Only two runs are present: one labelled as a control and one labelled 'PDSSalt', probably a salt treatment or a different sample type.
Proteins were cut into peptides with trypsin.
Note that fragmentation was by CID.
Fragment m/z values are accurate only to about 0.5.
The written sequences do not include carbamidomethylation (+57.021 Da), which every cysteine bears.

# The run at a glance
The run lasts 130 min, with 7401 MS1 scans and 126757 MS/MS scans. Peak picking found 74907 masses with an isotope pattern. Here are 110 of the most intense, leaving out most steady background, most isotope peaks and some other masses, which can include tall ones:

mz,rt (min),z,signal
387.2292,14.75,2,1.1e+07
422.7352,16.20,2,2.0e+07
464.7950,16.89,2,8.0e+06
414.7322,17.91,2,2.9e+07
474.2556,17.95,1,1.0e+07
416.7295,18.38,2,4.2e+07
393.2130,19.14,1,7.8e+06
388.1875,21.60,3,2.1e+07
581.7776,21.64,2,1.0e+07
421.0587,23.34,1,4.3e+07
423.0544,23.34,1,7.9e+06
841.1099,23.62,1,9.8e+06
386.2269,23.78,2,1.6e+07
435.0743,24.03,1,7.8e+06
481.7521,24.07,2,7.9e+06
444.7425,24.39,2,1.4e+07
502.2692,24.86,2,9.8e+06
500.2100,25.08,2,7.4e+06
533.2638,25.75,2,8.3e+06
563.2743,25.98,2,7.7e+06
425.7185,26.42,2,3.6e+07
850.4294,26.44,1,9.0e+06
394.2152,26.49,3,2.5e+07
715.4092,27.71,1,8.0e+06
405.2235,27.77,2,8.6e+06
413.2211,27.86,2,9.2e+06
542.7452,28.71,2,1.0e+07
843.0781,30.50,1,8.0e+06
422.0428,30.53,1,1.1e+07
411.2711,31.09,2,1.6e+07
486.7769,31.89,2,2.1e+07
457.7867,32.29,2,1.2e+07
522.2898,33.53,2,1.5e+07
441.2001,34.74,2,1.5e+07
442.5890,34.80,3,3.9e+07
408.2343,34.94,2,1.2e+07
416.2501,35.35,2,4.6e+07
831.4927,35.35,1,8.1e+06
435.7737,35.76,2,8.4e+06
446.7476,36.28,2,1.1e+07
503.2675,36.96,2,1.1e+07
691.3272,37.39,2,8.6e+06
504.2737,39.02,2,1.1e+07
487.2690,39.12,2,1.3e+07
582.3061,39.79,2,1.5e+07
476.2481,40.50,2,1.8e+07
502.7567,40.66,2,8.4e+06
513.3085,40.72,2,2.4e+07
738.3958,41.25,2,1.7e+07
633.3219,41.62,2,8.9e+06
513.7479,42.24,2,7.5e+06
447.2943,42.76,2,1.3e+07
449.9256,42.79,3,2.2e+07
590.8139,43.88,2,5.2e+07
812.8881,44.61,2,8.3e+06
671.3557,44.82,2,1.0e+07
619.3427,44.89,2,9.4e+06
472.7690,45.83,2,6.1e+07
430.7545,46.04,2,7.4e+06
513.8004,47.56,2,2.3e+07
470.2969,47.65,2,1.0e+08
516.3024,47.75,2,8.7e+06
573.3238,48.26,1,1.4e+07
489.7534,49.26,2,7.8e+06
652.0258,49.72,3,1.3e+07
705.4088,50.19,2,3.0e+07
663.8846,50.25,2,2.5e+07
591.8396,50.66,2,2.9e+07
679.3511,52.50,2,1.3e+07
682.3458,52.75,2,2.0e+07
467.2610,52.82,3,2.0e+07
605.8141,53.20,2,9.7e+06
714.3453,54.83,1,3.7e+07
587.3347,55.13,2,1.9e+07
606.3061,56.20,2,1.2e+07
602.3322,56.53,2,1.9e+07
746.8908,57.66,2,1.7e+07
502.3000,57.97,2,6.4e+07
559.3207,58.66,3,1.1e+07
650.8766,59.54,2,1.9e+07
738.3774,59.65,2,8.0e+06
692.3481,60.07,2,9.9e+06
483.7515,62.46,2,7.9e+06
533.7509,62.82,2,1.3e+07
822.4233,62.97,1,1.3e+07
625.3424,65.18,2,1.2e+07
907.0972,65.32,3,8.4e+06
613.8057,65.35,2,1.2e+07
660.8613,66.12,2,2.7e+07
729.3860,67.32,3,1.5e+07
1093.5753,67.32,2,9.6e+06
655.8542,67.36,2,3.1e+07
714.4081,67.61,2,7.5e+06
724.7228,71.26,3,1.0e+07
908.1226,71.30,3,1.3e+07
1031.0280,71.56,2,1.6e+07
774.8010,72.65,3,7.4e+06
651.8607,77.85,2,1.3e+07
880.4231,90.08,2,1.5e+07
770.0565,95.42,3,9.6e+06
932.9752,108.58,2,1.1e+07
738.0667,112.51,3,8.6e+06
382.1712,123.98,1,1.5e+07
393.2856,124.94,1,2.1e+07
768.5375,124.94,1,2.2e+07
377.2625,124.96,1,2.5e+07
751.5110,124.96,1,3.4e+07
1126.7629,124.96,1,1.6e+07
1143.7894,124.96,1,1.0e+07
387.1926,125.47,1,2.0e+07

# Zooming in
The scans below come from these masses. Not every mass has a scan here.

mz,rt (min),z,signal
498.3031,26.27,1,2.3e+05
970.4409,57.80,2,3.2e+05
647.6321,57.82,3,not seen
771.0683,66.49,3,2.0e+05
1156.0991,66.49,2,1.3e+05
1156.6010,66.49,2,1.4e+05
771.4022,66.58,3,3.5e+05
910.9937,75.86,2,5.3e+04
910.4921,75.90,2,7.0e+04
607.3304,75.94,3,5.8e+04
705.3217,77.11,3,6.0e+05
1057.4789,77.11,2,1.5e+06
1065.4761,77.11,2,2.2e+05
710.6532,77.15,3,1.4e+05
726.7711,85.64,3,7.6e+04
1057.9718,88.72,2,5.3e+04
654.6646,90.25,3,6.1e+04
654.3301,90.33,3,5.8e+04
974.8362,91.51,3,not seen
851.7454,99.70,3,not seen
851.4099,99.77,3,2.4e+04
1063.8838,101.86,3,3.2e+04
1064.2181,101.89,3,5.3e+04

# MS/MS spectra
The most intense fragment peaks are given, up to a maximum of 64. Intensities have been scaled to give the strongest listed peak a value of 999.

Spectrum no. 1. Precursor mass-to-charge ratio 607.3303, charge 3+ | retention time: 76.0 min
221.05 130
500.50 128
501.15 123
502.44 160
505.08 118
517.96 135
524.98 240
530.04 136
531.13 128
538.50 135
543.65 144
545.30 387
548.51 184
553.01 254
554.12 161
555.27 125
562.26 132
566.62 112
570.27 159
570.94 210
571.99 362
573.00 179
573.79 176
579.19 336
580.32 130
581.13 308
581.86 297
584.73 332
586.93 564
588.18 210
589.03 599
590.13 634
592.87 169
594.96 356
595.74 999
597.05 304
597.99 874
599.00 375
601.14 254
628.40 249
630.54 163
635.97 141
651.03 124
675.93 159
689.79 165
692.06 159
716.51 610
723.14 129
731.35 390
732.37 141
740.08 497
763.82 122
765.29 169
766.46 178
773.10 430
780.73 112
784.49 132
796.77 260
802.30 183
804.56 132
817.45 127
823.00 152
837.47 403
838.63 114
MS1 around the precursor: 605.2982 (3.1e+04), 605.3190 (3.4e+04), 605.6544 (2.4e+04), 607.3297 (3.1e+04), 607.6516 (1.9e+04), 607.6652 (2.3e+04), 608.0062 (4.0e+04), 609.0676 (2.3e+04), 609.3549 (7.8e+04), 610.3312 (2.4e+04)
Candidates:
1. VQNELLASYATQLLEK, probability 0.99
Ions assigned:
  502.44 y4
  545.30 b10²⁺
  562.26 y10²⁺
  586.93 b11-H2O²⁺
  595.74 b11²⁺
  630.54 y5
  716.51 b13²⁺
  731.35 y6
  732.37 y6+i
  740.08 y13²⁺
  773.10 b14²⁺
  784.49 y7-H2O
  802.30 y7
  837.47 b15²⁺

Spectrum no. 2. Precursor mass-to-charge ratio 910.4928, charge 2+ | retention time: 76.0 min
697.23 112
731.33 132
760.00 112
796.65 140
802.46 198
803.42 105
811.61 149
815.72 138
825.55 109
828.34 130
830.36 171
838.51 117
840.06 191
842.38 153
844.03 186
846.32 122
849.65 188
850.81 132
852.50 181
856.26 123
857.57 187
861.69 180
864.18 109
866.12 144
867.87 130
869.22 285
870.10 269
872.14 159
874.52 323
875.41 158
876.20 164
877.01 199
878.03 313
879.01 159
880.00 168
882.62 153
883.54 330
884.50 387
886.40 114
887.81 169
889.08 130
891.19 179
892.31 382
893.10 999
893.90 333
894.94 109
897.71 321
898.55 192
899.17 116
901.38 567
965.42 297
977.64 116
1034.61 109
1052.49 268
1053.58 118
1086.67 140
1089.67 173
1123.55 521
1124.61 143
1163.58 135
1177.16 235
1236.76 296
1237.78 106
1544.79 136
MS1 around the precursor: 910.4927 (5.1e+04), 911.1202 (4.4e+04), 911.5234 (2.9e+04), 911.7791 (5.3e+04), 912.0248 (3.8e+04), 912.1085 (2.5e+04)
Candidates:
1. VQNELLASYATQLLEK, probability 0.99
Ions assigned:
  697.23 b6
  731.33 y6
  802.46 y7
  803.42 y7+i
  901.38 parent-H2O²⁺
  965.42 y8
  1052.49 y9
  1053.58 y9+i
  1123.55 y10
  1124.61 y10+i
  1236.76 y11
  1237.78 y11+i
  1544.79 b14

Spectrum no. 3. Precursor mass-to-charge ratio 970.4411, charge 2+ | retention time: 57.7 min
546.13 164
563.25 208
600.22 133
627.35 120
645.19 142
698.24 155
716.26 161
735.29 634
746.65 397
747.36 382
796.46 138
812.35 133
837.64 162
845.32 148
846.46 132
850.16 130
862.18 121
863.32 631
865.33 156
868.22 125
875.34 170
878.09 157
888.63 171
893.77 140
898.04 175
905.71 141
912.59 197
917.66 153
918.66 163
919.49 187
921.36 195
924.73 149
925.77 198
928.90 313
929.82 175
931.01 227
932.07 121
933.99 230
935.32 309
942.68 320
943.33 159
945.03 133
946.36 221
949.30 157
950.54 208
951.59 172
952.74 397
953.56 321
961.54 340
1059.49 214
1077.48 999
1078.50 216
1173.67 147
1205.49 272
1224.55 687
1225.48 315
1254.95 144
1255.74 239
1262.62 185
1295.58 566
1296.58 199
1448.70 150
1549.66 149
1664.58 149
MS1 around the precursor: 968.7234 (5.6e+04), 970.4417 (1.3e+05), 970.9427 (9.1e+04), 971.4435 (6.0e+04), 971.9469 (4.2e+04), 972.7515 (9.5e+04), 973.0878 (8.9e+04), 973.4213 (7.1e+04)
Candidates:
1. VSDDEVAFLTQGDATDEK, probability 0.99
Ions assigned:
  546.13 b5
  563.25 y5
  645.19 b6
  698.24 b7-H2O
  716.26 b7
  735.29 y7
  845.32 b8-H2O or y8-H2O
  863.32 y8 or b8
  946.36 y9-H2O
  961.54 parent-H2O²⁺
  1059.49 b10-H2O or y10-H2O
  1077.48 y10
  1078.50 y10+i
  1205.49 b11
  1224.55 y11
  1225.48 y11+i
  1262.62 b12
  1295.58 y12
  1296.58 y12+i
  1448.70 b14
  1549.66 b15
  1664.58 b16

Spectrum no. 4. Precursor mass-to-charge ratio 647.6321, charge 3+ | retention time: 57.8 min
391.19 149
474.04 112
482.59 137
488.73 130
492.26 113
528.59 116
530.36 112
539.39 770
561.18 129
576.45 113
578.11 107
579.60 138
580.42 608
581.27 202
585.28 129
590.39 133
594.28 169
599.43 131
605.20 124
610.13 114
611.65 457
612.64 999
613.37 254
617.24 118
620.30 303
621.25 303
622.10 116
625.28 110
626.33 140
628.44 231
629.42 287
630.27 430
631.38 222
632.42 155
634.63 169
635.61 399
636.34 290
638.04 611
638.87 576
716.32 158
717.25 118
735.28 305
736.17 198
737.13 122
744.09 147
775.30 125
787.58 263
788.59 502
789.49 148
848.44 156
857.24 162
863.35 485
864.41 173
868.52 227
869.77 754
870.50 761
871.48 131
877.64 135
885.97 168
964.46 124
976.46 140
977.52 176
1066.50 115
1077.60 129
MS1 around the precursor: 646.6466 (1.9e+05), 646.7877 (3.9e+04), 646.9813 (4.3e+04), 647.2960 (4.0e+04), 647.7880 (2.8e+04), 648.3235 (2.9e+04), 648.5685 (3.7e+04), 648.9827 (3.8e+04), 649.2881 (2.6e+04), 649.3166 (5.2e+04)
Candidates:
1. VSDDEVAFLTQGDATDEK selected as M+1, probability 0.90
Ions assigned:
  391.19 y3
  488.73 b9²⁺
  492.26 y4
  530.36 b10-H2O²⁺ or y10-H2O²⁺
  539.39 y10²⁺ or b10²⁺
  612.64 y11²⁺
  716.32 b7
  735.28 y7
  775.30 b15²⁺
  863.35 y8 or b8
  877.64 y16²⁺
  964.46 y9
  976.46 b9
  1077.60 y10 or b10

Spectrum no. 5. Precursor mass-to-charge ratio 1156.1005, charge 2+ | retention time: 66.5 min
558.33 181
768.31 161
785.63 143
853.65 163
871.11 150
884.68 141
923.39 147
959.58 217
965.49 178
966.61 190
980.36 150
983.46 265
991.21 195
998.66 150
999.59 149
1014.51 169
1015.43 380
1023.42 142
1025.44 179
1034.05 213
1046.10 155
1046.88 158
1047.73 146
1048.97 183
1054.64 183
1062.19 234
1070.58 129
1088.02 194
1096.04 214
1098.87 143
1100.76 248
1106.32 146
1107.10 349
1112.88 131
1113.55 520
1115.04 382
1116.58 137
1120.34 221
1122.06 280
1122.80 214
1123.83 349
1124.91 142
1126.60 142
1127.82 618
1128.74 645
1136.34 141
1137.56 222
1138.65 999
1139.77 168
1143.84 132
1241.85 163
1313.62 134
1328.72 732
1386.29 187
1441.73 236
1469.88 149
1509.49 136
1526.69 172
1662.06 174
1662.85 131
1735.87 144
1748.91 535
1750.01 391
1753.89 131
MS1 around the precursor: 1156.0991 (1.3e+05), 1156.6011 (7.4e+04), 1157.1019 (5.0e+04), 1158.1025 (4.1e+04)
Candidates:
1. YGTGAISGYLSQDNVQVGGVVVK, probability 0.99
Ions assigned:
  558.33 y6
  884.68 y9
  965.49 b10-H2O
  983.46 b10
  998.66 y10
  1046.10 y21²⁺
  1070.58 b11
  1113.55 y11
  1313.62 b13
  1328.72 y13
  1441.73 y14
  1526.69 b15
  1735.87 b17-H2O
  1748.91 y17
  1750.01 y17+i
  1753.89 b17

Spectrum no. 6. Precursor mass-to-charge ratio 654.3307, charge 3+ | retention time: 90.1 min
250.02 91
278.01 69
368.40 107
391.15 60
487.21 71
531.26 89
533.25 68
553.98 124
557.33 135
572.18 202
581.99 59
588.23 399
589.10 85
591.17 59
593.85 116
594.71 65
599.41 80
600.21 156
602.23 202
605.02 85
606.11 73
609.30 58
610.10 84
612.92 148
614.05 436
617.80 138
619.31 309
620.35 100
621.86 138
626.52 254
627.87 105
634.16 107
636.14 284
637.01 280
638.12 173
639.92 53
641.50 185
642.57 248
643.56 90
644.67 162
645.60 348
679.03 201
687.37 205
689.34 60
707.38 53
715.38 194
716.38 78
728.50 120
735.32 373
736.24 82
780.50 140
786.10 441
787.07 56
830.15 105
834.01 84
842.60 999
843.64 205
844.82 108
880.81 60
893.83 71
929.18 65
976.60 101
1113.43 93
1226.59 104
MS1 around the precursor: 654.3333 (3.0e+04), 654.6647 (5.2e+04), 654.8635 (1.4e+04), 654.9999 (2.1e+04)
Candidates:
1. NYLDVIEHELFGEVQR, probability 0.99
Ions assigned:
  250.02 a2
  278.01 b2
  368.40 y6²⁺
  391.15 b3
  531.26 y4
  557.33 b9²⁺
  588.23 y5
  589.10 y5+i
  614.05 b10²⁺
  687.37 b11²⁺
  728.50 y12²⁺
  735.32 y6
  736.24 y6+i
  780.50 b13²⁺
  786.10 y13²⁺
  830.15 b14²⁺
  842.60 y14²⁺
  893.83 b15²⁺
  1113.43 b9
  1226.59 b10

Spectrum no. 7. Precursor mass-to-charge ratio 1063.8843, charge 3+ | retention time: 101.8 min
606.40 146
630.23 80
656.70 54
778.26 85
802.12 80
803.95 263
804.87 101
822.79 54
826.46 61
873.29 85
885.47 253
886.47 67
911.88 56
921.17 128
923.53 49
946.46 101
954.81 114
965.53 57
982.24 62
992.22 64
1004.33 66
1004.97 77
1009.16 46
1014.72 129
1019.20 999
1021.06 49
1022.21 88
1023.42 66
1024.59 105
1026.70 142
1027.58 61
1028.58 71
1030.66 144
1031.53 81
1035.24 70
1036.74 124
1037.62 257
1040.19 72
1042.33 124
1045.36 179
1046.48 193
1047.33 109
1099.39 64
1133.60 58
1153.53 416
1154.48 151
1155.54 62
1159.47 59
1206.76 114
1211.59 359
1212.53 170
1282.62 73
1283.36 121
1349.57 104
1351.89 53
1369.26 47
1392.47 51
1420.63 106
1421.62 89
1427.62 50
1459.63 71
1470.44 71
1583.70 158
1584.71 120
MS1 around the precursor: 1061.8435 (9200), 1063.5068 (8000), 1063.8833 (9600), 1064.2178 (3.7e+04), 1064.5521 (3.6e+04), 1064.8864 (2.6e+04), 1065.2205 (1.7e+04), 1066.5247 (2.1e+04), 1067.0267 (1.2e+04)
Candidates:
1. YEFPLQFDIPVAYPQVAPEIELPTLDGK, probability 0.90
Ions assigned:
  606.40 y11²⁺
  630.23 y6
  778.26 b6
  803.95 y15²⁺
  885.47 y16²⁺
  921.17 y17²⁺
  954.81 b16²⁺
  1019.20 y19²⁺
  1153.53 b9
  1154.48 b9+i
  1159.47 b20²⁺
  1206.76 y22²⁺
  1211.59 y11
  1212.53 y11+i
  1282.62 y12
  1349.57 b11
  1420.63 b12
  1421.62 b12+i
  1583.70 b13
  1584.71 b13+i

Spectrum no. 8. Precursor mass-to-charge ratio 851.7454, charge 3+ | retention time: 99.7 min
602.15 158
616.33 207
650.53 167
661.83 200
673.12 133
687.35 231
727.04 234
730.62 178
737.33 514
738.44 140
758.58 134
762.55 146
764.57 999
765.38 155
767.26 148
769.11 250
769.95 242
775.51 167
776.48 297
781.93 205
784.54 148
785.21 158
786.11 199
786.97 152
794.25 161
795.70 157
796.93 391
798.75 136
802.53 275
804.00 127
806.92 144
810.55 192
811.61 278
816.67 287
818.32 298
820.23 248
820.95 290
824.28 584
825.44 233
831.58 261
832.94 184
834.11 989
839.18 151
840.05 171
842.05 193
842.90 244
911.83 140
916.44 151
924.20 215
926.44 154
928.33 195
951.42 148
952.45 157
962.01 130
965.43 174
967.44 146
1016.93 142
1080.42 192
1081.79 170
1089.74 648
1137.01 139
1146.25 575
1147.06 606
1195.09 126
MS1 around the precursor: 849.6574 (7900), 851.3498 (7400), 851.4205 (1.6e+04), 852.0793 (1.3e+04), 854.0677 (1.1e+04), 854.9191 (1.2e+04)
Candidates:
1. DFSDVKPAEELLENPAFQFLQD selected as M+1, probability 0.75
2. something else, probability 0.25
Ions assigned:
  616.33 b11²⁺
  673.12 b12²⁺
  737.33 b13²⁺
  834.11 b15-H2O²⁺
  842.90 b15²⁺
  965.43 y8
  1089.74 b19²⁺
  1146.25 b20²⁺

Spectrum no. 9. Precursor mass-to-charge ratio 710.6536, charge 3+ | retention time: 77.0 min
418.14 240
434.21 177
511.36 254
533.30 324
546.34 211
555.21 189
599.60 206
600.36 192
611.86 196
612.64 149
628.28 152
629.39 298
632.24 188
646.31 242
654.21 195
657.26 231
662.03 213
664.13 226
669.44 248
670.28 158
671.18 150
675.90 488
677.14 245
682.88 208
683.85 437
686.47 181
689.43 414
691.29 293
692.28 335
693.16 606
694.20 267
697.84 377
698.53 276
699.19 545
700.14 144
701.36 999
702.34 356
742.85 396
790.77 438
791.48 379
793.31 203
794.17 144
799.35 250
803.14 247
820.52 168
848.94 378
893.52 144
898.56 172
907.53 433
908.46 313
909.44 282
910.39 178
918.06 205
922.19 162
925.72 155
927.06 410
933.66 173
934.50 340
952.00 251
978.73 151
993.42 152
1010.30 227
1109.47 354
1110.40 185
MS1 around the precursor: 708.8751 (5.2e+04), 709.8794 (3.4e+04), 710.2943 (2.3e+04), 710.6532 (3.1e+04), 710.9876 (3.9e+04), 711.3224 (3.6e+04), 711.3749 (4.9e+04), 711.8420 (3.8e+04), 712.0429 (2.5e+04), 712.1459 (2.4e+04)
Candidates:
1. NYGVTCDAEVLDM[+15.9949]LDTAAR, probability 0.99
Ions assigned:
  418.14 y4
  434.21 b4
  511.36 y9²⁺
  533.30 y5
  555.21 b10²⁺
  611.86 b11²⁺
  629.39 y6-NH3
  646.31 y6
  669.44 b12²⁺
  742.85 b13²⁺
  793.31 y7 or b7-NH3
  799.35 b14²⁺
  848.94 y15²⁺
  898.56 y16²⁺ or b16-H2O²⁺
  907.53 b16²⁺
  927.06 y17²⁺
  978.73 b18²⁺
  1010.30 b9
  1109.47 b10
  1110.40 b10+i

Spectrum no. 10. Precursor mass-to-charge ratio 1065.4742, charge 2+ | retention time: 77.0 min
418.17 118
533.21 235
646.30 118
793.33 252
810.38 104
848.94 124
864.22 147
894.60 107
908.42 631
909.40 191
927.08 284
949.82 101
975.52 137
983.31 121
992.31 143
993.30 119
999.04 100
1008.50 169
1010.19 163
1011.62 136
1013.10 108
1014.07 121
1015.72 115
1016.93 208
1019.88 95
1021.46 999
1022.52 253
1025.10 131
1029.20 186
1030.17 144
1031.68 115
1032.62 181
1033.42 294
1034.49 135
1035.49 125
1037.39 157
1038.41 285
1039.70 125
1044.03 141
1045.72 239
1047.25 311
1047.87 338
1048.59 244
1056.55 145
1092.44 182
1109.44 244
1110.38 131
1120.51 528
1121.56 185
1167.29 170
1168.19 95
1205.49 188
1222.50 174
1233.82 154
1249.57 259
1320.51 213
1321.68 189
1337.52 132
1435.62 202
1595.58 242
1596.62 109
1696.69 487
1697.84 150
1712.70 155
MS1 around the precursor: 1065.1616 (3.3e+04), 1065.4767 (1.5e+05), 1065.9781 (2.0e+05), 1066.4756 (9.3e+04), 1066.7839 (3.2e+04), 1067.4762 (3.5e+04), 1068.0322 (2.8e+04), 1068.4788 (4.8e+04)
The same neutral mass as scan 9, in a different charge state and at about the same time. The peaks in common include that scan's b10, y4, y5, y6, y15²⁺ and y17²⁺.
Candidates:
1. NYGVTCDAEVLDM[+15.9949]LDTAAR, probability 0.99
Ions assigned:
  418.17 y4
  533.21 y5
  646.30 y6
  793.33 y7
  810.38 b7
  848.94 y15²⁺
  864.22 b8-NH3
  908.42 y8
  909.40 y8+i
  927.08 y17²⁺
  992.31 b9-H2O
  1008.50 y18²⁺
  1021.46 y9
  1022.52 y9+i
  1056.55 parent-H2O²⁺
  1092.44 b10-NH3
  1109.44 b10
  1110.38 b10+i
  1120.51 y10
  1121.56 y10+i
  1205.49 b11-NH3
  1222.50 b11
  1249.57 y11
  1320.51 y12 or b12-NH3
  1337.52 b12
  1435.62 y13
  1595.58 y14
  1596.62 y14+i
  1696.69 y15
  1697.84 y15+i
  1712.70 b15

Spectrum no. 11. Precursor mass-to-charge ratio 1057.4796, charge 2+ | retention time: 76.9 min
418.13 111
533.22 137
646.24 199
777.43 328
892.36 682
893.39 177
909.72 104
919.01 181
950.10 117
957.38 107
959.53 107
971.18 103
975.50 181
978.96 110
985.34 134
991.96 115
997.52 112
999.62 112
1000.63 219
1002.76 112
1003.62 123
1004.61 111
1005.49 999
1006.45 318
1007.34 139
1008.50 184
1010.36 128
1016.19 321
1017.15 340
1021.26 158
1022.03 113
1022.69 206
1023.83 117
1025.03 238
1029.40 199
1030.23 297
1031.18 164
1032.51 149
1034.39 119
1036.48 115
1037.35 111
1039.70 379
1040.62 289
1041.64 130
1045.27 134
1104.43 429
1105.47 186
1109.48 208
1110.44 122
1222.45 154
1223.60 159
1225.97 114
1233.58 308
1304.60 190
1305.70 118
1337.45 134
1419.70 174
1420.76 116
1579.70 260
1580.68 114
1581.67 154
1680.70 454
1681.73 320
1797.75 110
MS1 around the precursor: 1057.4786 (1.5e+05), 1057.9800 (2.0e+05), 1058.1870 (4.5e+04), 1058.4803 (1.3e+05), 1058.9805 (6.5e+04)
Compared with scan 10, this peptide measures about 15.99 Da lighter. The peaks in common include that scan's b10, b11, b12, y4, y5 and y6. Moved by the same mass: that scan's y7 to 777.43, y8 to 892.36, y9 to 1005.49, y10 to 1104.43, y11 to 1233.58.
Candidates:
1. NYGVTCDAEVLDMLDTAAR, probability 0.99
Ions assigned:
  418.13 y4
  533.22 y5
  646.24 y6
  777.43 y7
  892.36 y8
  893.39 y8+i
  919.01 y17²⁺
  1000.63 y18²⁺
  1005.49 y9
  1006.45 y9+i
  1010.36 b9
  1104.43 y10
  1105.47 y10+i
  1109.48 b10
  1110.44 b10+i
  1222.45 b11
  1233.58 y11
  1304.60 y12
  1305.70 y12+i
  1337.45 b12
  1419.70 y13
  1420.76 y13+i
  1579.70 y14
  1580.68 y14+i
  1581.67 b14
  1680.70 y15
  1681.73 y15+i
  1797.75 b16

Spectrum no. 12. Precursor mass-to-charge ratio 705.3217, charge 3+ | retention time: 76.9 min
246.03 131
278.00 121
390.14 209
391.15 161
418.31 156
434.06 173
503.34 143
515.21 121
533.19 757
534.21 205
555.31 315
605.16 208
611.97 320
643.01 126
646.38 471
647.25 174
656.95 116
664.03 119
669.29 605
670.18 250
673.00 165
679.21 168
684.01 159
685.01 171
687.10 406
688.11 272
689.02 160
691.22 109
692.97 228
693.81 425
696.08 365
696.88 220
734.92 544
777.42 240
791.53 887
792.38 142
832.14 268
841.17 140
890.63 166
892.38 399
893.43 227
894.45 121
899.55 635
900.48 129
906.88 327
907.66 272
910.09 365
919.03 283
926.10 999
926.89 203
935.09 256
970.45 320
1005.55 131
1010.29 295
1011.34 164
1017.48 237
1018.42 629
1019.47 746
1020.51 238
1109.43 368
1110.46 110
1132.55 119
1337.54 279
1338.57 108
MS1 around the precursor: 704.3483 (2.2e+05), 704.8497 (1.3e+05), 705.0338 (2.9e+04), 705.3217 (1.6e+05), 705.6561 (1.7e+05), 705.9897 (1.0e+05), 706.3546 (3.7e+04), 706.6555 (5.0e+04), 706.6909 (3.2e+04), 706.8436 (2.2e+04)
The same neutral mass as scan 11, at another charge and at about the same time. Shared peaks include scan 11's b12, y4, y5, y6, y7, y8, y9 and y17²⁺.
Candidates:
1. NYGVTCDAEVLDMLDTAAR, probability 0.99
Ions assigned:
  246.03 y2
  278.00 b2
  418.31 y4
  434.06 b4
  503.34 y9²⁺
  515.21 y5-H2O
  533.19 y5
  534.21 y5+i
  555.31 b10²⁺
  611.97 b11²⁺
  646.38 y6
  647.25 y6+i
  669.29 b12²⁺
  734.92 b13²⁺
  777.42 y7
  791.53 b14²⁺
  841.17 y15²⁺
  890.63 y16²⁺ or b16-H2O²⁺
  892.38 y8
  893.43 y8+i
  899.55 b16²⁺
  919.03 y17²⁺
  926.10 b17-H2O²⁺
  935.09 b17²⁺
  970.45 b18²⁺
  1005.55 y9
  1010.29 b9
  1011.34 b9+i
  1109.43 b10
  1110.46 b10+i
  1337.54 b12
  1338.57 b12+i

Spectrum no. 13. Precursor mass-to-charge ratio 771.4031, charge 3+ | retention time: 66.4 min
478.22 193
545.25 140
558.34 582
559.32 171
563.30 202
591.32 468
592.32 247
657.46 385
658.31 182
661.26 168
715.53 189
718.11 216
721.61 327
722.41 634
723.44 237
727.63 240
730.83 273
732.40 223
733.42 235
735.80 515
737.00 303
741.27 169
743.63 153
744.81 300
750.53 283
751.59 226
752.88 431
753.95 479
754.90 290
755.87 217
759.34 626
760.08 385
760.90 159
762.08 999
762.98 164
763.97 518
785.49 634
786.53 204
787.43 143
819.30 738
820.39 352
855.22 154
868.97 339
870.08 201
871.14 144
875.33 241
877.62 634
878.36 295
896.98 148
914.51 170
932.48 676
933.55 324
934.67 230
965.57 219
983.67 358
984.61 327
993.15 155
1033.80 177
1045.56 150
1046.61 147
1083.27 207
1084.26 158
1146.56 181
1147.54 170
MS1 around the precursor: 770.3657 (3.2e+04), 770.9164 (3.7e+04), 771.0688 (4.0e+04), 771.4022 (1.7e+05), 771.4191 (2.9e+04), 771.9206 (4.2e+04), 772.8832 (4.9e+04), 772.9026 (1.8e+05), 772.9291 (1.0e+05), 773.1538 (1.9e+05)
Candidates:
1. YGTGAISGYLSQDNVQVGGVVVK selected as M+1, probability 0.90
Ions assigned:
  545.25 b6-H2O
  558.34 y6
  559.32 y6+i
  563.30 b6
  657.46 y7
  658.31 y7+i
  721.61 y14²⁺
  763.97 b15²⁺
  785.49 y8
  786.53 y8+i
  875.33 y17²⁺
  877.62 b17²⁺
  965.57 b10-H2O
  983.67 b10 or b20²⁺
  1033.80 b21²⁺
  1083.27 b22²⁺

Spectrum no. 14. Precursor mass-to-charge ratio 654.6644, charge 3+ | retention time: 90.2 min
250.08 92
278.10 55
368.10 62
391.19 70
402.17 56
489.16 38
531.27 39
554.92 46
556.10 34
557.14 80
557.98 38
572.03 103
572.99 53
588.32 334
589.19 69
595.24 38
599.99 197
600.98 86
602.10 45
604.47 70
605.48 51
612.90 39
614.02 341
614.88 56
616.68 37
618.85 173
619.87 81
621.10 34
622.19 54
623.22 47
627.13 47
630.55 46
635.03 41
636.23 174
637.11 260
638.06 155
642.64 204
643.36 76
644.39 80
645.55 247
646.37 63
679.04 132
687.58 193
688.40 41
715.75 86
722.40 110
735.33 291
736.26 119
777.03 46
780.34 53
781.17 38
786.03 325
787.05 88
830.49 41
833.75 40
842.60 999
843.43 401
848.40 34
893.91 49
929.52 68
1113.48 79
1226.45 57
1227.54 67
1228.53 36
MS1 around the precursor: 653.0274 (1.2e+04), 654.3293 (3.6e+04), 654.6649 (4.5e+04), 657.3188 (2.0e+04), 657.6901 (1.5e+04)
Candidates:
1. NYLDVIEHELFGEVQR selected as M+1, probability 0.99
Ions assigned:
  250.08 a2
  278.10 b2
  391.19 b3
  402.17 y3
  531.27 y4
  588.32 y5
  589.19 y5+i
  614.02 b10²⁺
  679.04 y11²⁺
  687.58 b11²⁺
  715.75 b12²⁺
  735.33 y6
  736.26 y6+i
  780.34 b13²⁺
  786.03 y13²⁺
  842.60 y14²⁺
  848.40 y7
  893.91 b15²⁺
  1113.48 b9

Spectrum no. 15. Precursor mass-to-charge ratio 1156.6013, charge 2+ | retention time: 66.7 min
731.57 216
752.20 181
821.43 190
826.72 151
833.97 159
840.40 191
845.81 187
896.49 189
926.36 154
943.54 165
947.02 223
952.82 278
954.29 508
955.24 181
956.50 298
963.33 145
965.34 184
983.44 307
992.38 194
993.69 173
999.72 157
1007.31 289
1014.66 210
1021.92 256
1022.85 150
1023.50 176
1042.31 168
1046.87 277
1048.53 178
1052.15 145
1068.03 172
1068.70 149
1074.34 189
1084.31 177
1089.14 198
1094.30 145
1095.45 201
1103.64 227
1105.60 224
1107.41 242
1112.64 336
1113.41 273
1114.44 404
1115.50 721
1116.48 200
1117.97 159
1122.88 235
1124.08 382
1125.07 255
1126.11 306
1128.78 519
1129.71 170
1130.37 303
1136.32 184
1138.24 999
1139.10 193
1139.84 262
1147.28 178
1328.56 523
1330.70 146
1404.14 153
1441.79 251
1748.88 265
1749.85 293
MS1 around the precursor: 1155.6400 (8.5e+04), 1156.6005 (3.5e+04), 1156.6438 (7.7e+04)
Candidates:
1. YGTGAISGYLSQDNVQVGGVVVK selected as M+1, probability 0.35
2. something else, probability 0.65
Ions assigned:
  983.44 b10
  1147.28 parent-H2O²⁺
  1328.56 y13
  1441.79 y14
  1748.88 y17
  1749.85 y17+i

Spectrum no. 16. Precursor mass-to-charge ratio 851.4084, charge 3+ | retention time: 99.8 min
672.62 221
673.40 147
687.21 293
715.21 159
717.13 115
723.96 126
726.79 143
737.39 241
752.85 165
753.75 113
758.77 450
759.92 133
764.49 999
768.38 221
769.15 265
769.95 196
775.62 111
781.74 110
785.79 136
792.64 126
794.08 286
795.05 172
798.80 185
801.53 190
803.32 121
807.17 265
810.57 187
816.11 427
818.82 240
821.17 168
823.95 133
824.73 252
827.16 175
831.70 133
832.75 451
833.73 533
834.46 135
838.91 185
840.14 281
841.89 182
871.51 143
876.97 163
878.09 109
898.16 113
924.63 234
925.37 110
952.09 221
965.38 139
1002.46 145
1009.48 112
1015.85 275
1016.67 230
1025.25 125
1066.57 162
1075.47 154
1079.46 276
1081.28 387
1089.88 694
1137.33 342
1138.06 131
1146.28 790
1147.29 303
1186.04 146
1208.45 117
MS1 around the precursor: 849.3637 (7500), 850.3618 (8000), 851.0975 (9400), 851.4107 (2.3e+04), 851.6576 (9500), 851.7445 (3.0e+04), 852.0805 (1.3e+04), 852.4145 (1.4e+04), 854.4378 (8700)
Candidates:
1. DFSDVKPAEELLENPAFQFLQD, probability 0.50
2. something else, probability 0.50
Ions assigned:
  737.39 b13²⁺
  952.09 b17²⁺
  965.38 y8
  1079.46 y9
  1089.88 b19²⁺
  1146.28 b20²⁺
  1208.45 y10

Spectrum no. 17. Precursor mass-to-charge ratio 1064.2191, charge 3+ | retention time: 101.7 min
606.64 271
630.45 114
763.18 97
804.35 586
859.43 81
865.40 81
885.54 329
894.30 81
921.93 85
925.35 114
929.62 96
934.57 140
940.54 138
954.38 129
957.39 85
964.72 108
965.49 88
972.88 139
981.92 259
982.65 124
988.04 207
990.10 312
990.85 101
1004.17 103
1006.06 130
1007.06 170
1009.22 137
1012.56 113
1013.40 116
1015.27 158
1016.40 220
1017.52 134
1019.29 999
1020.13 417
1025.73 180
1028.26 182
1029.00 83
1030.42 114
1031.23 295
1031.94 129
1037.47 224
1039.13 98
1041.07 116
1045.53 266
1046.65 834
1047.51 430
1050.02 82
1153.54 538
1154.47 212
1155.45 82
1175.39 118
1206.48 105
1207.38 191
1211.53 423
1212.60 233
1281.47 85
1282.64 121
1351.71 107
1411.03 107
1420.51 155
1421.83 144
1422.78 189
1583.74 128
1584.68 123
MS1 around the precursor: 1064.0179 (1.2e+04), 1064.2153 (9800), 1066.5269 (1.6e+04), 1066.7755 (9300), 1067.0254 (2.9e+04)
Candidates:
1. YEFPLQFDIPVAYPQVAPEIELPTLDGK selected as M+1, probability 0.90
Ions assigned:
  630.45 y6
  804.35 y15²⁺
  885.54 y16²⁺
  925.35 b7
  954.38 b16²⁺
  990.10 b17²⁺
  1019.29 y19²⁺
  1153.54 b9
  1154.47 b9+i
  1206.48 y22²⁺
  1211.53 y11
  1212.60 y11+i
  1282.64 y12
  1420.51 b12
  1583.74 b13
  1584.68 b13+i

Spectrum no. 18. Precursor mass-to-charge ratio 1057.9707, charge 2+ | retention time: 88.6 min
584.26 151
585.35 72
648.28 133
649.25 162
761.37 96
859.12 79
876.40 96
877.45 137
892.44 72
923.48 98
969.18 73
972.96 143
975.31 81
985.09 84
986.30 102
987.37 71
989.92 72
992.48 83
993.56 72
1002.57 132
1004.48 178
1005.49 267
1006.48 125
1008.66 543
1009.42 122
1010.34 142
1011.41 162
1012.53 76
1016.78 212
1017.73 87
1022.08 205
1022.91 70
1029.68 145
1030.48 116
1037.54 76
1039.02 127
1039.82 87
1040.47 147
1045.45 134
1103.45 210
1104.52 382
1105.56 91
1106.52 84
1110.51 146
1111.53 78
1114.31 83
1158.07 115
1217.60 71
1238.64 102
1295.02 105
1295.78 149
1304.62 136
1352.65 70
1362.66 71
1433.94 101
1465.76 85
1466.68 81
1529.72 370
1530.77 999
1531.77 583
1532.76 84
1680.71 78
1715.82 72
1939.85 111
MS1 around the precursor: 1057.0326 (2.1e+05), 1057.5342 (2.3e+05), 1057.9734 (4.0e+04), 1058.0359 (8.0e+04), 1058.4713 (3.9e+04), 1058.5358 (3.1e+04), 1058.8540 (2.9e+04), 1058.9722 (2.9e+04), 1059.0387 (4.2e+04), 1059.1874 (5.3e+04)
Relative to scan 11, the neutral mass is about 0.98 Da heavier. The peaks in common include scan 11's y8, y9, y10 and y12.
Candidates:
1. N[+0.9840]YGVTCDAEVLDMLDTAAR, probability 0.70
2. something else, probability 0.30
Ions assigned:
  892.44 y8
  1005.49 y9
  1006.48 y9+i
  1011.41 b9
  1012.53 b9+i
  1104.52 y10
  1105.56 y10+i
  1110.51 b10
  1111.53 b10+i
  1304.62 y12

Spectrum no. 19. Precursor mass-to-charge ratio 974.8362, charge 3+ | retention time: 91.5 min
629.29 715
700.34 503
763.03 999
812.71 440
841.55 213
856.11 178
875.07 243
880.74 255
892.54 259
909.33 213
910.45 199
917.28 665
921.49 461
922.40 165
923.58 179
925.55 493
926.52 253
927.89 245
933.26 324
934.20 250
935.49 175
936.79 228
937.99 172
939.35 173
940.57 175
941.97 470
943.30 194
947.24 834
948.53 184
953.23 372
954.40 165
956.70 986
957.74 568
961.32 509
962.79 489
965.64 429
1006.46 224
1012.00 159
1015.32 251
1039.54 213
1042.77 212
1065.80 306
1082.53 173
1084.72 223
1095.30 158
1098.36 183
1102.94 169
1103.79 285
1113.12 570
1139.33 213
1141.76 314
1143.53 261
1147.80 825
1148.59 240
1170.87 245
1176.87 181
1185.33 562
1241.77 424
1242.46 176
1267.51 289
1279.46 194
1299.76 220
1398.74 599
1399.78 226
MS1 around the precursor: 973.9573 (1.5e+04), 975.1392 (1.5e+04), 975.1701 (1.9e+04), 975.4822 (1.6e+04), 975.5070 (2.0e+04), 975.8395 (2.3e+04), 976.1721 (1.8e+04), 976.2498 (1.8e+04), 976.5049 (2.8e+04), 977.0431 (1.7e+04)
Candidates:
1. DIIVISGGPWFNVPQGNLDSLAPAAQDK, probability 0.90
Ions assigned:
  629.29 y6
  700.34 y7
  763.03 y15²⁺
  812.71 y16²⁺ or b15²⁺
  943.30 y18²⁺
  1012.00 b19²⁺
  1015.32 y10
  1084.72 y20²⁺
  1113.12 y21²⁺
  1141.76 y22²⁺
  1147.80 b22²⁺
  1185.33 y23²⁺
  1241.77 y24²⁺
  1242.46 y12
  1267.51 b25²⁺
  1299.76 y13 or b12
  1398.74 b13
  1399.78 b13+i

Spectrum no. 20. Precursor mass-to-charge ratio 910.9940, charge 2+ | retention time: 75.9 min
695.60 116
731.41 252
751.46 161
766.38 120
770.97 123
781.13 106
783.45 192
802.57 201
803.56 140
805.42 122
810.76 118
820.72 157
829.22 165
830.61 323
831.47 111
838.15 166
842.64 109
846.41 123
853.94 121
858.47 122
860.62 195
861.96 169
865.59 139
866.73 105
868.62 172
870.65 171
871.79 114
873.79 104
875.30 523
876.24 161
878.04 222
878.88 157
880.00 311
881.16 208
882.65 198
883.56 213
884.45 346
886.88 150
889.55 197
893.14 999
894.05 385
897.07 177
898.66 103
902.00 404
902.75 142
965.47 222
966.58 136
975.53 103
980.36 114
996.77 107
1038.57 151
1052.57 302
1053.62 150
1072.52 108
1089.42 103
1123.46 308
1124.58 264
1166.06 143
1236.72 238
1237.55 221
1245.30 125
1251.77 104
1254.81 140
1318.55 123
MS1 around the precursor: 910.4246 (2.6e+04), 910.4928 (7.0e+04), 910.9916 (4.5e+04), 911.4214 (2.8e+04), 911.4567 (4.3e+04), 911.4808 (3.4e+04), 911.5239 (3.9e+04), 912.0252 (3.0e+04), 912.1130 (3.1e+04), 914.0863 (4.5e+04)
Candidates:
1. VQNELLASYATQLLEK selected as M+1, probability 0.99
Ions assigned:
  731.41 y6
  751.46 b7-NH3
  802.57 y7
  965.47 y8
  966.58 y8+i
  1052.57 y9
  1053.62 y9+i
  1072.52 b10-NH3
  1123.46 y10
  1124.58 y10+i
  1236.72 y11
  1237.55 y11+i

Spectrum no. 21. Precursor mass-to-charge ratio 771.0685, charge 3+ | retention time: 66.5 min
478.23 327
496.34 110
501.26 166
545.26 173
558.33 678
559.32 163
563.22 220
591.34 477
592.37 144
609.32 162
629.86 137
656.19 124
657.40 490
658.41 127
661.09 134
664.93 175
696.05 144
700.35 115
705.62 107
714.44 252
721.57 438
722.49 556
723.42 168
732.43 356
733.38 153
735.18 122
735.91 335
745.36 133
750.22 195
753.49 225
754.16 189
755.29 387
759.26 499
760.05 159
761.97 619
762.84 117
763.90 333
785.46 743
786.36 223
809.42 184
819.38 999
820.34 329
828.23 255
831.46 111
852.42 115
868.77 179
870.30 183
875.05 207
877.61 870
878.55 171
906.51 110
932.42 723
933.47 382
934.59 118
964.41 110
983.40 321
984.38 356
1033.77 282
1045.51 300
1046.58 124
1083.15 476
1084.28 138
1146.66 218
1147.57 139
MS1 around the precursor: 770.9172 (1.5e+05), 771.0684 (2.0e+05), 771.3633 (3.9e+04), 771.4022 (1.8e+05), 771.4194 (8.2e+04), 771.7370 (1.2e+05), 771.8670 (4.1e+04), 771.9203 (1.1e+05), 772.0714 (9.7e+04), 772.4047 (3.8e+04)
Candidates:
1. YGTGAISGYLSQDNVQVGGVVVK, probability 0.90
Ions assigned:
  501.26 y5
  545.26 b6-H2O
  558.33 y6
  559.32 y6+i
  563.22 b6
  657.40 y7
  658.41 y7+i
  664.93 y13²⁺
  714.44 b14²⁺
  721.57 y14²⁺
  763.90 b15²⁺
  785.46 y8
  786.36 y8+i
  831.46 y16²⁺
  852.42 b9-H2O
  870.30 b9
  875.05 y17²⁺
  877.61 b17²⁺
  983.40 b10
  984.38 b20²⁺
  1033.77 b21²⁺
  1083.15 b22²⁺

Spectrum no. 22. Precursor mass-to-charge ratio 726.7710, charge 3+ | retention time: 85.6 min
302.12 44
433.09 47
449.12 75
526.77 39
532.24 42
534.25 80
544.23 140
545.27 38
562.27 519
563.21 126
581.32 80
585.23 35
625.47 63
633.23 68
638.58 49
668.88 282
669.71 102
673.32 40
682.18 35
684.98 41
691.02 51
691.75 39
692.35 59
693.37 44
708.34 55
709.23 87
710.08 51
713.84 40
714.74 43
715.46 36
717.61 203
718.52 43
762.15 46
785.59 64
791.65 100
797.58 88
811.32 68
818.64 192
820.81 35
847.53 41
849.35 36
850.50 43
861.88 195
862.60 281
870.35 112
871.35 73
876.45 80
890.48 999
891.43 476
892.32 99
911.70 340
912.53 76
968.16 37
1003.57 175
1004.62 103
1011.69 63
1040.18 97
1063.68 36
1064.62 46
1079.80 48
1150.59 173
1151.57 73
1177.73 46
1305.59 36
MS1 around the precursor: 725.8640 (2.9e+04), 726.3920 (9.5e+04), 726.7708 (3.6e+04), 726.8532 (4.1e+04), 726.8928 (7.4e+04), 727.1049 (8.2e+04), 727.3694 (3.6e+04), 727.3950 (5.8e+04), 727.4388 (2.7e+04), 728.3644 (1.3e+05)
Candidates:
1. VGSLVEAEIIDIKPLEVILK, probability 0.99
Ions assigned:
  585.23 b6
  762.15 y13²⁺
  785.59 b8
  797.58 y14²⁺
  861.88 y15²⁺
  911.70 y16²⁺
  968.16 y17²⁺
  1040.18 y19²⁺

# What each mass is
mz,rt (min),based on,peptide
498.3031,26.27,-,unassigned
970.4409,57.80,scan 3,VSDDEVAFLTQGDATDEK
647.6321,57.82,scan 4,VSDDEVAFLTQGDATDEK selected as M+1
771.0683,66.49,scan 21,YGTGAISGYLSQDNVQVGGVVVK
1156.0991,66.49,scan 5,YGTGAISGYLSQDNVQVGGVVVK
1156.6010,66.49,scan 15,YGTGAISGYLSQDNVQVGGVVVK selected as M+1 (only a guess)
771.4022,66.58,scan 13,YGTGAISGYLSQDNVQVGGVVVK selected as M+1
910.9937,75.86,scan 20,VQNELLASYATQLLEK selected as M+1
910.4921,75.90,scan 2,VQNELLASYATQLLEK
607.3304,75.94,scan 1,VQNELLASYATQLLEK
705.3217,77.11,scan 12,NYGVTCDAEVLDMLDTAAR
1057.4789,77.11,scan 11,NYGVTCDAEVLDMLDTAAR
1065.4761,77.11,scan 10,NYGVTCDAEVLDM[+15.9949]LDTAAR
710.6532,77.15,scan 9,NYGVTCDAEVLDM[+15.9949]LDTAAR
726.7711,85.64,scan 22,VGSLVEAEIIDIKPLEVILK
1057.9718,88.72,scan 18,N[+0.9840]YGVTCDAEVLDMLDTAAR (uncertain)
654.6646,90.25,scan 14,NYLDVIEHELFGEVQR selected as M+1
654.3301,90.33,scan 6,NYLDVIEHELFGEVQR
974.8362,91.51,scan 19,DIIVISGGPWFNVPQGNLDSLAPAAQDK
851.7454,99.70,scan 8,DFSDVKPAEELLENPAFQFLQD selected as M+1 (uncertain)
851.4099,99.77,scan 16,DFSDVKPAEELLENPAFQFLQD (uncertain)
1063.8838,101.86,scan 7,YEFPLQFDIPVAYPQVAPEIELPTLDGK
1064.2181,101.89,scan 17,YEFPLQFDIPVAYPQVAPEIELPTLDGK selected as M+1